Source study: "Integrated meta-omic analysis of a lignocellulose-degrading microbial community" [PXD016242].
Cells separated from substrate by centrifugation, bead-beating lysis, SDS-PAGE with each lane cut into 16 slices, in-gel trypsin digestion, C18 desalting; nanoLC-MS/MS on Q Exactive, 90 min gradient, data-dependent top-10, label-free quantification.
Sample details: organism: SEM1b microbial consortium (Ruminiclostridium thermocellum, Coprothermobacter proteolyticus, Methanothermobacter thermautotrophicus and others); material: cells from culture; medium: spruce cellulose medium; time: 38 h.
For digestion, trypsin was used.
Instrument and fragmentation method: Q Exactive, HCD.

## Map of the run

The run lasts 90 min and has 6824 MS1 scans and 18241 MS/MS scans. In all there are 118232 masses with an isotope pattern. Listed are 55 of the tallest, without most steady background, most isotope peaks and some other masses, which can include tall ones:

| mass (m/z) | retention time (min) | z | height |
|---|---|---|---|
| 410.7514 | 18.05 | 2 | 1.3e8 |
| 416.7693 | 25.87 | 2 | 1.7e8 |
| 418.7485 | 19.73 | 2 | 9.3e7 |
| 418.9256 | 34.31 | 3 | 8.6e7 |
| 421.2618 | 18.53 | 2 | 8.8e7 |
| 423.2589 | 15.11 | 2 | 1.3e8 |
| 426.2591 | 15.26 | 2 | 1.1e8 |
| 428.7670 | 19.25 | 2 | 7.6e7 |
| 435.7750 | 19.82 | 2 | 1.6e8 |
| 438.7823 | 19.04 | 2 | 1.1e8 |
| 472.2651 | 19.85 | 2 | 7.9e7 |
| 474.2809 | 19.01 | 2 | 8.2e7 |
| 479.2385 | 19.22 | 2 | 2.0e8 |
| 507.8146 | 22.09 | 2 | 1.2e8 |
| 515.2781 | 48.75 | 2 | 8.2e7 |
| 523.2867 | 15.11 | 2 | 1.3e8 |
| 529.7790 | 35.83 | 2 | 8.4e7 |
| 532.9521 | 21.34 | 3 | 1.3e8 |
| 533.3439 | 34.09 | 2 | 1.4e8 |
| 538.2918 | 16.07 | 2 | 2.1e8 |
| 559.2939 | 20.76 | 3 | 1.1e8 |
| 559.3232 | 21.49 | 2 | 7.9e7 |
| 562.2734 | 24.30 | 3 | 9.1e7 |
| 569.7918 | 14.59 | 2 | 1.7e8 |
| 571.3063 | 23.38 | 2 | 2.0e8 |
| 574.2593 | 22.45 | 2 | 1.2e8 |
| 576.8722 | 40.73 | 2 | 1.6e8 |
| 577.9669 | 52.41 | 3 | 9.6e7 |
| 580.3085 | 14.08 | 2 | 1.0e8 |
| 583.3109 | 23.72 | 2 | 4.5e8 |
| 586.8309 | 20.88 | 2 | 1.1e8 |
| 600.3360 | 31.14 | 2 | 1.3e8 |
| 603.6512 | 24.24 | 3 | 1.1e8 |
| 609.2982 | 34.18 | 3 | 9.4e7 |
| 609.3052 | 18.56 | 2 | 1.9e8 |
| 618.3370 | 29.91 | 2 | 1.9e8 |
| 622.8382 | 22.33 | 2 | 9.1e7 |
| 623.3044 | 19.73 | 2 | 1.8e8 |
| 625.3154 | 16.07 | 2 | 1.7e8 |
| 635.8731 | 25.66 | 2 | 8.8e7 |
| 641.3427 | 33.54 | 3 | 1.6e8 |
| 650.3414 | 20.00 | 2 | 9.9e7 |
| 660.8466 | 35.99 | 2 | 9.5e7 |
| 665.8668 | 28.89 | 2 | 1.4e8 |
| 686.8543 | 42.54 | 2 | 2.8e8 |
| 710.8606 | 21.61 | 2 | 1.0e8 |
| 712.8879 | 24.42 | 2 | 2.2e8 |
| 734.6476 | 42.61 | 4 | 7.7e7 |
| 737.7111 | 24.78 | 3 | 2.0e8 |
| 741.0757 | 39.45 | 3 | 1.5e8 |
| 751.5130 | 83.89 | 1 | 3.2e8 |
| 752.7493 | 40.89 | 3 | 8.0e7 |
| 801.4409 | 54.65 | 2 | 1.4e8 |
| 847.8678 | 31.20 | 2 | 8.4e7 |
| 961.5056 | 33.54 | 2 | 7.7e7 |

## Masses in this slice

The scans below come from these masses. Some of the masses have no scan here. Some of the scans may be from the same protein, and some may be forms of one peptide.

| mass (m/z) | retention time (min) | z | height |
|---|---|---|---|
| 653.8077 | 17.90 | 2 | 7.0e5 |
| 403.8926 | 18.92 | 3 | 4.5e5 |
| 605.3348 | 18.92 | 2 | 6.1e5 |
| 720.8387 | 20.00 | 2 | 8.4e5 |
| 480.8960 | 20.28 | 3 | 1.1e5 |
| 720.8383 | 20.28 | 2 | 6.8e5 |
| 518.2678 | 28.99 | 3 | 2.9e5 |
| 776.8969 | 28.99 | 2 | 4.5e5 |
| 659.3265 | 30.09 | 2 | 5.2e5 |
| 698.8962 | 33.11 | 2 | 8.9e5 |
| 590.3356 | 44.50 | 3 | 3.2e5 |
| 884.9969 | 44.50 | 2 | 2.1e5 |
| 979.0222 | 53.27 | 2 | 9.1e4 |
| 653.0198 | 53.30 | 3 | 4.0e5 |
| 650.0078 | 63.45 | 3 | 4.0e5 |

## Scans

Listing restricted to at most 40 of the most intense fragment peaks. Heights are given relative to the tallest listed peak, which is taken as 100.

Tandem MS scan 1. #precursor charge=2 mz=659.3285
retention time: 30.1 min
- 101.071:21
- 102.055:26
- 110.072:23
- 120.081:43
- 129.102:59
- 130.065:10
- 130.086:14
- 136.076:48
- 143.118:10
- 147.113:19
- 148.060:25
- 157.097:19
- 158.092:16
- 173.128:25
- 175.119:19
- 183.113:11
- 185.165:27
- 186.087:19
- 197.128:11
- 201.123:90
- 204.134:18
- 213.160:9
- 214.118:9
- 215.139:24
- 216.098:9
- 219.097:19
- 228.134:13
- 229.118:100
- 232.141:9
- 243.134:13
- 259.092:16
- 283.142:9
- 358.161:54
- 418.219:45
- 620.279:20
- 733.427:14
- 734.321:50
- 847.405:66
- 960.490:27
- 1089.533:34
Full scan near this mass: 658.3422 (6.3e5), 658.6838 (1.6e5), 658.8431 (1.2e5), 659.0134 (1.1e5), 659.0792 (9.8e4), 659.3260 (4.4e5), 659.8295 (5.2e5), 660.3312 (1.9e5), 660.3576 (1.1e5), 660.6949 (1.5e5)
Fragment matches:
- 102.055: immonium E
- 158.092: y1-NH3
- 175.119: y1
- 201.123: a2
- 215.139: internal EI-CO
- 228.134: internal LN
- 229.118: b2
- 232.141: y2
- 243.134: internal EI
- 259.092: internal EE
- 358.161: b3
- 418.219: y3
- 620.279: y5
- 734.321: y6
- 847.405: y7
- 960.490: y8
- 1089.533: y9
Top hit: VEEILNSDWGR
How sure: 0.99
Protein: Iron-sulfur cluster-binding protein (Cthe_1269, A3DEX2, Acetivibrio thermocellus)

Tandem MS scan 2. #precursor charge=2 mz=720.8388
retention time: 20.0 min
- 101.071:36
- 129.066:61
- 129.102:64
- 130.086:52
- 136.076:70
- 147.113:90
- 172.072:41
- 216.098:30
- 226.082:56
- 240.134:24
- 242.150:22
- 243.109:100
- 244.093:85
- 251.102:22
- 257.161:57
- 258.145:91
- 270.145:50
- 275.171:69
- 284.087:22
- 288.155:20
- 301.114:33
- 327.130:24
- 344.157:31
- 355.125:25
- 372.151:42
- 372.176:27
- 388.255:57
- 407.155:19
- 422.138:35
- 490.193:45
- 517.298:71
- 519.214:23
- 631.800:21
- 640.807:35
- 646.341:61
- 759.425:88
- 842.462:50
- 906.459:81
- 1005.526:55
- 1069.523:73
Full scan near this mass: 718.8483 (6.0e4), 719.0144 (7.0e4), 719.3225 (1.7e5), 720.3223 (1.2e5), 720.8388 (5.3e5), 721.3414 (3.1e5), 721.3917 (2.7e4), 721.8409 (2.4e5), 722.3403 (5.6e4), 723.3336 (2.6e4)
Fragment matches:
- 101.071: a2
- 129.066: b2
- 129.102: y1-H2O
- 130.086: y1-NH3
- 136.076: immonium Y
- 147.113: y1
- 172.072: internal GN
- 216.098: internal NE-CO
- 226.082: b3-NH3
- 242.150: internal IQ
- 243.109: b3
- 244.093: internal NE
- 257.161: y2-H2O
- 258.145: y2-NH3
- 275.171: y2
- 301.114: internal GNE
- 344.157: a4
- 355.125: b4-NH3
- 372.151: b4
- 372.176: internal LEE
- 388.255: y3
- 407.155: internal NEY
- 517.298: y4
- 519.214: internal M[Oxidation]LEE
- 646.341: y5
- 759.425: y6
- 842.462: y7-CH4SO
- 906.459: y7
- 1005.526: y8-CH4SO
- 1069.523: y8
Top hit: AGNEYM[Oxidation]LEEIQK
How sure: 0.99
Protein: Thiamine pyrophosphate TPP-binding domain-containing protein (Cthe_2393, A3DI16, Acetivibrio thermocellus)

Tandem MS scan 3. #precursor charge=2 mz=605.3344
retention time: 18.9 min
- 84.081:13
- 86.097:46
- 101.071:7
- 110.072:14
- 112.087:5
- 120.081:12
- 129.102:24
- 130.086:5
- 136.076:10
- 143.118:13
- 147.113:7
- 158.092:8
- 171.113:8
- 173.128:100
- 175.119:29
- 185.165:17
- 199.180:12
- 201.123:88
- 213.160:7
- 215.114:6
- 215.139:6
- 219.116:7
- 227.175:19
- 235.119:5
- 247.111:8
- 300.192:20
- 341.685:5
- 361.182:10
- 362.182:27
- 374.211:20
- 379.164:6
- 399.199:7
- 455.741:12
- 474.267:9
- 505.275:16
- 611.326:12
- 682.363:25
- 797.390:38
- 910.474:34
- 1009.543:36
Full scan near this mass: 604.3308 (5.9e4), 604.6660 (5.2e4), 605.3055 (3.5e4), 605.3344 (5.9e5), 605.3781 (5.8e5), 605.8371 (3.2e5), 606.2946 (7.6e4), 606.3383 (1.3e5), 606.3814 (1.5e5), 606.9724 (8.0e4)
Fragment matches:
- 86.097: immonium L/I
- 110.072: immonium H
- 112.087: immonium R-NH3
- 143.118: internal LG-CO
- 158.092: y1-NH3
- 171.113: internal LG
- 173.128: a2
- 175.119: y1
- 185.165: internal VI-CO
- 201.123: b2
- 213.160: internal VI
- 300.192: b3
- 341.685: y6++
- 361.182: y3
- 399.199: y7++
- 455.741: y8++
- 474.267: y4
- 505.275: y9++
- 611.326: y5
- 682.363: y6
- 797.390: y7
- 910.474: y8
- 1009.543: y9
Top hit: TVVIDAHLGER
How sure: 0.99
Protein: Iron-sulfur cluster-binding protein (Cthe_1269, A3DEX2, Acetivibrio thermocellus)

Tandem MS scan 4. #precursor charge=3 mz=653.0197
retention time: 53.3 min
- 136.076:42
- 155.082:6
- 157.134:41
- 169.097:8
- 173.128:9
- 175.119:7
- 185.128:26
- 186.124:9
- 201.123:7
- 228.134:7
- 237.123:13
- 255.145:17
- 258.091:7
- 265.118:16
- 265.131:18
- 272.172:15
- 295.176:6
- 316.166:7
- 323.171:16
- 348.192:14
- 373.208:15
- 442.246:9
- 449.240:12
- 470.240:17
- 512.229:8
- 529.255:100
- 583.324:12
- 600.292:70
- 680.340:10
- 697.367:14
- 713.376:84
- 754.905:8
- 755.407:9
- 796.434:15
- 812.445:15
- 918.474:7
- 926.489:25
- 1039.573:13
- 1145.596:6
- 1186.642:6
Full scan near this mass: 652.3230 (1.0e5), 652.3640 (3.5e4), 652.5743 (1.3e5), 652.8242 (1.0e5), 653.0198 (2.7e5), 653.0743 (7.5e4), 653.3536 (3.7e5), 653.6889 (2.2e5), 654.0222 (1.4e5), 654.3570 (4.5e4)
Fragment matches:
- 136.076: immonium Y
- 155.082: internal PG
- 157.134: a2
- 169.097: internal PA
- 175.119: y1
- 185.128: b2
- 228.134: internal LN
- 237.123: internal YT-CO
- 255.145: y2-NH3
- 258.091: internal PC[Carbamidomethyl]
- 265.118: internal YT
- 265.131: y4++
- 272.172: y2
- 316.166: internal PAF
- 323.171: internal PGPA
- 348.192: b3
- 449.240: b4
- 470.240: internal PGPAF
- 512.229: y4-NH3
- 529.255: y4
- 583.324: internal PGPAFL
- 600.292: y5
- 713.376: y6
- 754.905: y14++
- 755.407: y14++ iso1
- 812.445: y7
- 918.474: b9
- 926.489: y8
- 1039.573: y9
- 1145.596: b11
- 1186.642: y10
Top hit: AIYTPGPAFLNVLAPC[Carbamidomethyl]PR
How sure: 0.99
Protein: Thiamine pyrophosphate TPP-binding domain-containing protein (Cthe_2393, A3DI16, Acetivibrio thermocellus)

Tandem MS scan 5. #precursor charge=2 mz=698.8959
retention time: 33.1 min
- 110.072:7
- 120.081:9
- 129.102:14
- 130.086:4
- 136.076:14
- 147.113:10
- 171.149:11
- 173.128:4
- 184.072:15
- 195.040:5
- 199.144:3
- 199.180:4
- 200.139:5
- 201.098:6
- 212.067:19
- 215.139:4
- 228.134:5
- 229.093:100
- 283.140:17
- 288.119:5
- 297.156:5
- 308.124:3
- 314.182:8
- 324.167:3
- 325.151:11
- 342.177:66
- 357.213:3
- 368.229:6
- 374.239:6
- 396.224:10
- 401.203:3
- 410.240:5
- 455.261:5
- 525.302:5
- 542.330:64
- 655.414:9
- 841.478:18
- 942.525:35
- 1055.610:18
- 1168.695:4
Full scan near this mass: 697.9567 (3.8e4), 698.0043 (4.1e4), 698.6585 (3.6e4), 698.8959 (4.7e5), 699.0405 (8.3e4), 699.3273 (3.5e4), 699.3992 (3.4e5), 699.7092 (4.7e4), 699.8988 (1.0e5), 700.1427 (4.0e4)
Fragment matches:
- 129.102: y1-H2O
- 130.086: y1-NH3
- 147.113: y1
- 200.139: internal NL-CO
- 201.098: a2
- 212.067: b2-NH3
- 215.139: internal LT
- 228.134: internal NL
- 229.093: b2
- 283.140: internal PAN
- 288.119: internal TGE
- 314.182: a3
- 324.167: b3-H2O
- 325.151: b3-NH3
- 342.177: b3
- 357.213: y3-NH3
- 374.239: y3
- 396.224: internal IPAN
- 401.203: internal LTGE
- 455.261: b4
- 525.302: y5-NH3
- 542.330: y5
- 655.414: y6
- 841.478: y8
- 942.525: y9
- 1055.610: y10
- 1168.695: y11
Top hit: NNLLTGEIPANIK
How sure: 0.99
Protein: Lipoprotein (Cthe_1098, A3DEF1, Acetivibrio thermocellus)

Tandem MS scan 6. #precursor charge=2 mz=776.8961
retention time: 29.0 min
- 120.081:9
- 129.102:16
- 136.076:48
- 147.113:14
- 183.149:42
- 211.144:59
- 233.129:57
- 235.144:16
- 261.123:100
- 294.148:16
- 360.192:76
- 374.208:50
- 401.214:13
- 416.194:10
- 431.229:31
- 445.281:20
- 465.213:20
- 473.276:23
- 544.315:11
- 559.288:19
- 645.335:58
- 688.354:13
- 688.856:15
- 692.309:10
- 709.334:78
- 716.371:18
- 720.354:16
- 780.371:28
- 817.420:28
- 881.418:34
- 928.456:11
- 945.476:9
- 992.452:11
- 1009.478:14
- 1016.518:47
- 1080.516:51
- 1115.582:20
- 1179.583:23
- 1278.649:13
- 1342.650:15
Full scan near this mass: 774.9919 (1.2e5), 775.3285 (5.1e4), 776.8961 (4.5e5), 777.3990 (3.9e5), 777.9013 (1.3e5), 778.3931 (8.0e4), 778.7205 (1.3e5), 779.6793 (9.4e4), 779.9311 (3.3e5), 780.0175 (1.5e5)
Fragment matches:
- 120.081: immonium F
- 129.102: y1-H2O
- 136.076: immonium Y
- 147.113: y1
- 183.149: a2
- 211.144: b2
- 233.129: internal PY-CO
- 261.123: internal PY
- 294.148: y2
- 360.192: internal PYV
- 374.208: b3
- 401.214: y4-CH4SO
- 416.194: internal PFGN
- 431.229: internal PYVA
- 445.281: a4
- 465.213: y4
- 473.276: b4
- 544.315: b5
- 559.288: internal PYVAQ
- 645.335: y6-CH4SO
- 688.354: y13-CH4SO++
- 688.856: y13-CH4SO++ iso1
- 692.309: y6-NH3
- 709.334: y6
- 716.371: y7-CH4SO
- 720.354: y13++
- 780.371: y7
- 817.420: y8-CH4SO
- 881.418: y8
- 945.476: y9-CH4SO
- 992.452: y9-NH3
- 1009.478: y9
- 1016.518: y10-CH4SO
- 1080.516: y10
- 1115.582: y11-CH4SO
- 1179.583: y11
- 1278.649: y12-CH4SO
- 1342.650: y12
Top hit: IPYVAQTAPFGNM[Oxidation]K
How sure: 0.99
Protein: Thiamine pyrophosphate TPP-binding domain-containing protein (Cthe_2393, A3DI16, Acetivibrio thermocellus)

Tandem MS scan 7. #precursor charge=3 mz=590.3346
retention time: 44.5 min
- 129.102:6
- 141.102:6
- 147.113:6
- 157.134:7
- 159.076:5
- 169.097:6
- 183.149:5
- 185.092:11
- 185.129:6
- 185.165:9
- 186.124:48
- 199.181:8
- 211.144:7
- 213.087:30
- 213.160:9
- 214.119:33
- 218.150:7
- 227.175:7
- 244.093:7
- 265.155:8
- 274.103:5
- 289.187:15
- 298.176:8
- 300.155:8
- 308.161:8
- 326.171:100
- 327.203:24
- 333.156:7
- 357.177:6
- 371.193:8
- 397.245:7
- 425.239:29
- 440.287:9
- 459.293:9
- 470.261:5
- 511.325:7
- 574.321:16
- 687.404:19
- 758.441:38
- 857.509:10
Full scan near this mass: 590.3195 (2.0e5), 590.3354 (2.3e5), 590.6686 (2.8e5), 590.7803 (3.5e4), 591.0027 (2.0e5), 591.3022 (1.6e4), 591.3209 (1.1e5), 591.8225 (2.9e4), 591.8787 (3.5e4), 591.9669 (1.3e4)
Fragment matches:
- 129.102: y1-H2O
- 147.113: y1
- 157.134: internal LA-CO
- 159.076: internal AS
- 185.129: internal LA
- 185.165: internal VL-CO
- 186.124: a2
- 199.181: internal LL-CO
- 213.160: internal VL
- 214.119: b2
- 218.150: y2
- 227.175: internal LL
- 244.093: internal DQ
- 274.103: internal SAD
- 289.187: y3
- 300.155: internal AID
- 327.203: b3
- 357.177: internal DAVA
- 371.193: internal AIDA
- 440.287: b4
- 459.293: y5
- 511.325: b5
- 574.321: y6
- 687.404: y7
- 758.441: y8
- 857.509: y9
Top hit: NVLLASADQVAIDAVAAK
How sure: 0.99
Protein: Iron-sulfur cluster-binding protein (Cthe_1269, A3DEX2, Acetivibrio thermocellus)

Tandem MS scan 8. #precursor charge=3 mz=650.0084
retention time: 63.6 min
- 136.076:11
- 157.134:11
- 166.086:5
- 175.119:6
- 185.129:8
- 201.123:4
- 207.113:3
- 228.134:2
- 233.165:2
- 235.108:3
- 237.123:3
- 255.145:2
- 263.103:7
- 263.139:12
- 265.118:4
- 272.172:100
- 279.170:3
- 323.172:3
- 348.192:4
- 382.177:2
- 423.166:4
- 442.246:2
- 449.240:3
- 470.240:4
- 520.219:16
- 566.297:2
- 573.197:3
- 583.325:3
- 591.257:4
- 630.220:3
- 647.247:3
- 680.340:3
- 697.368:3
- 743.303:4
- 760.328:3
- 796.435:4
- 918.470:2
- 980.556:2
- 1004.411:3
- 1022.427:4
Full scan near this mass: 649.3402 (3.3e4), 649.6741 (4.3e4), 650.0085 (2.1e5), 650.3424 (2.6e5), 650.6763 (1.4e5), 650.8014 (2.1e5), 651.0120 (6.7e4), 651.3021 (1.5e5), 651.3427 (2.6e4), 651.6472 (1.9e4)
Against scan 4, the neutral mass is about 9.03 Da lighter. The peaks in common include scan 4's b2, b3, b4, b9, y1 and y2. Moved by the same mass: that scan's y4 to 520.219, y5 to 591.257.
Fragment matches:
- 136.076: immonium Y
- 157.134: a2
- 175.119: y1
- 185.129: b2
- 228.134: internal LN
- 237.123: internal YT-CO
- 255.145: y2-NH3
- 265.118: internal YT
- 272.172: y2
- 323.172: internal PGPA
- 348.192: b3
- 423.166: y3
- 449.240: b4
- 470.240: internal PGPAF
- 520.219: y4
- 583.325: internal PGPAFL
- 591.257: y5
- 918.470: b9
Top hit: AIYTPGPAFLNVLAPC[Trioxidation]PR
How sure: 0.90
Protein: Thiamine pyrophosphate TPP-binding domain-containing protein (Cthe_2393, A3DI16, Acetivibrio thermocellus)

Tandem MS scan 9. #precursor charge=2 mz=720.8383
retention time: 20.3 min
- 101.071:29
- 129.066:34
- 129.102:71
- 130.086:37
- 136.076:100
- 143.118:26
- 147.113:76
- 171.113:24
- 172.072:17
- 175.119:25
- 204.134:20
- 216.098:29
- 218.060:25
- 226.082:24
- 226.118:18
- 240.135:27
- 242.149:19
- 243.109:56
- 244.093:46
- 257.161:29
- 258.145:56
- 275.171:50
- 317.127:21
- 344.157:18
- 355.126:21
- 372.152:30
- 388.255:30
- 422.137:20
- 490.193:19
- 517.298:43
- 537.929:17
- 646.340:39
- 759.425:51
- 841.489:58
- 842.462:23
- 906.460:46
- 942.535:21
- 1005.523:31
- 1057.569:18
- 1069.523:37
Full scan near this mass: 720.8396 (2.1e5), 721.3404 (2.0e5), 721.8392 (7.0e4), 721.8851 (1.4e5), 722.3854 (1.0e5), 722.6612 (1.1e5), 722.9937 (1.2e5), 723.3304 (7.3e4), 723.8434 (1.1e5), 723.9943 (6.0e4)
The same precursor as scan 2 and at about the same time. Recurring here: that scan's y1, y2, y3, y4, y5, y6, y7 and y8.
Fragment matches:
- 101.071: a2
- 129.066: b2
- 129.102: y1-H2O
- 130.086: y1-NH3
- 136.076: immonium Y
- 147.113: y1
- 172.072: internal GN
- 216.098: internal NE-CO
- 226.082: b3-NH3
- 242.149: internal IQ
- 243.109: b3
- 244.093: internal NE
- 257.161: y2-H2O
- 258.145: y2-NH3
- 275.171: y2
- 344.157: a4
- 355.126: b4-NH3
- 372.152: b4
- 388.255: y3
- 517.298: y4
- 646.340: y5
- 759.425: y6
- 842.462: y7-CH4SO
- 906.460: y7
- 1005.523: y8-CH4SO
- 1069.523: y8
Top hit: AGNEYM[Oxidation]LEEIQK
How sure: 0.99
Protein: Thiamine pyrophosphate TPP-binding domain-containing protein (Cthe_2393, A3DI16, Acetivibrio thermocellus)

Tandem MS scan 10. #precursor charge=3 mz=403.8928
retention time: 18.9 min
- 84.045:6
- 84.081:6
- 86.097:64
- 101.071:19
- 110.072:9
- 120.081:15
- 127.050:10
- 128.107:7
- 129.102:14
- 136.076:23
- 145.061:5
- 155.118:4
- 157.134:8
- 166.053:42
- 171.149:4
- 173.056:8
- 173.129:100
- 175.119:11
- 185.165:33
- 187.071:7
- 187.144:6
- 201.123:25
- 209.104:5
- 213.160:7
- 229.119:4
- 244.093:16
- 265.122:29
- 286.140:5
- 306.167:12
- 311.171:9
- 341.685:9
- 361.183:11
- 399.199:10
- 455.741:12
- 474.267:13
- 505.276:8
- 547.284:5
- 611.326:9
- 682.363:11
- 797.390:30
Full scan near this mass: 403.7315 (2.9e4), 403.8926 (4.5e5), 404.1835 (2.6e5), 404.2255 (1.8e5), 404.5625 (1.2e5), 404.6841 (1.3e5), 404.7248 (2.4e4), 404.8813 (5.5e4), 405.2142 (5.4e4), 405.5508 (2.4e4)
Same neutral mass as scan 3, in a different charge state and at about the same time. The peaks in common include that scan's y4, y5, y6, y6++, y7, y7++, y8++ and y9++.
Fragment matches:
- 84.045: immonium E-H2O
- 86.097: immonium L/I
- 110.072: immonium H
- 173.129: a2
- 175.119: y1
- 185.165: internal VI-CO
- 187.071: internal DA
- 201.123: b2
- 209.104: internal AH
- 213.160: internal VI
- 229.119: internal ID
- 306.167: y5++
- 341.685: y6++
- 361.183: y3
- 399.199: y7++
- 455.741: y8++
- 474.267: y4
- 505.276: y9++
- 611.326: y5
- 682.363: y6
- 797.390: y7
Top hit: TVVIDAHLGER
How sure: 0.99
Protein: Iron-sulfur cluster-binding protein (Cthe_1269, A3DEX2, Acetivibrio thermocellus)

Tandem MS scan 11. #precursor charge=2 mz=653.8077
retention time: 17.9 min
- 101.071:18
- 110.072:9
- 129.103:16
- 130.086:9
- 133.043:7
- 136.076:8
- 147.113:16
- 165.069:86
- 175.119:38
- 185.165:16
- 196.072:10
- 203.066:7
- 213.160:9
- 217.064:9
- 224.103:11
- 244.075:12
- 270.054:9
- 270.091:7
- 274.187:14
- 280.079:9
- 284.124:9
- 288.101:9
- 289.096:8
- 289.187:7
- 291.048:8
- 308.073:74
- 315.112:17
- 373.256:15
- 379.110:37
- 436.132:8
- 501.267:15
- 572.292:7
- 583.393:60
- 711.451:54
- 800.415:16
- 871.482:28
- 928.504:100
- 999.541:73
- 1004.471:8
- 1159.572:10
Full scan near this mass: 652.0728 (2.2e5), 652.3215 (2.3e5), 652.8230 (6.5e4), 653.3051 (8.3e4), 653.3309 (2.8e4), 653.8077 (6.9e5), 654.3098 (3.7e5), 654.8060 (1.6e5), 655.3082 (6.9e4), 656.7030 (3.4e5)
Fragment matches:
- 133.043: immonium C(cam)
- 175.119: y1
- 185.165: internal IV-CO
- 213.160: internal IV
- 244.075: b2-CH4SO
- 274.187: y2
- 280.079: a2
- 289.096: internal C[Carbamidomethyl]AG
- 308.073: b2
- 315.112: b3-CH4SO
- 373.256: y3
- 379.110: b3
- 436.132: b4
- 583.393: y5
- 711.451: y7
- 871.482: y8
- 928.504: y9
- 999.541: y10
- 1159.572: y11
Top hit: M[Oxidation]C[Carbamidomethyl]AGC[Carbamidomethyl]GAPIVVR
How sure: 0.99
Protein: Thiamine pyrophosphate TPP-binding domain-containing protein (Cthe_2393, A3DI16, Acetivibrio thermocellus)

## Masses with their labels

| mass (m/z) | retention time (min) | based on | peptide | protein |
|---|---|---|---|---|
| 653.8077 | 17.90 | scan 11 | M[Oxidation]C[Carbamidomethyl]AGC[Carbamidomethyl]GAPIVVR | Thiamine pyrophosphate TPP-binding domain-containing protein (A3DI16) |
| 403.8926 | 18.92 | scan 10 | TVVIDAHLGER | Iron-sulfur cluster-binding protein (A3DEX2) |
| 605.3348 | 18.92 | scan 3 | TVVIDAHLGER | Iron-sulfur cluster-binding protein (A3DEX2) |
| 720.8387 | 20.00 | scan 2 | AGNEYM[Oxidation]LEEIQK | Thiamine pyrophosphate TPP-binding domain-containing protein (A3DI16) |
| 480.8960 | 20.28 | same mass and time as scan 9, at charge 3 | AGNEYM[Oxidation]LEEIQK | Thiamine pyrophosphate TPP-binding domain-containing protein (A3DI16) |
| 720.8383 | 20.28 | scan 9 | AGNEYM[Oxidation]LEEIQK | Thiamine pyrophosphate TPP-binding domain-containing protein (A3DI16) |
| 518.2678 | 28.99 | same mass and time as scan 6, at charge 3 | IPYVAQTAPFGNM[Oxidation]K | Thiamine pyrophosphate TPP-binding domain-containing protein (A3DI16) |
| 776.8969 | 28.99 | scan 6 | IPYVAQTAPFGNM[Oxidation]K | Thiamine pyrophosphate TPP-binding domain-containing protein (A3DI16) |
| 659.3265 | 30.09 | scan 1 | VEEILNSDWGR | Iron-sulfur cluster-binding protein (A3DEX2) |
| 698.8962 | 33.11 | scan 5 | NNLLTGEIPANIK | Lipoprotein (A3DEF1) |
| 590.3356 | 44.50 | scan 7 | NVLLASADQVAIDAVAAK | Iron-sulfur cluster-binding protein (A3DEX2) |
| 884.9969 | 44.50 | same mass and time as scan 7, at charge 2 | NVLLASADQVAIDAVAAK | Iron-sulfur cluster-binding protein (A3DEX2) |
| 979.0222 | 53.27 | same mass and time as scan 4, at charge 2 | AIYTPGPAFLNVLAPC[Carbamidomethyl]PR | Thiamine pyrophosphate TPP-binding domain-containing protein (A3DI16) |
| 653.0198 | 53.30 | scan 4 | AIYTPGPAFLNVLAPC[Carbamidomethyl]PR | Thiamine pyrophosphate TPP-binding domain-containing protein (A3DI16) |
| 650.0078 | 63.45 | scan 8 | AIYTPGPAFLNVLAPC[Trioxidation]PR | Thiamine pyrophosphate TPP-binding domain-containing protein (A3DI16) |

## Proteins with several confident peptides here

- Scans 1, 3, 7 and 10: 3 peptides of Iron-sulfur cluster-binding protein (Cthe_1269, A3DEX2, Acetivibrio thermocellus). These scans cover residues 84-94, 233-250 and 352-362 of its 427 residues.
- Scans 2, 4, 6, 8, 9 and 11: 4 peptides of Thiamine pyrophosphate TPP-binding domain-containing protein (Cthe_2393, A3DI16, Acetivibrio thermocellus). These scans cover residues 21-32, 185-198, 207-224 and 284-295 of its 311 residues.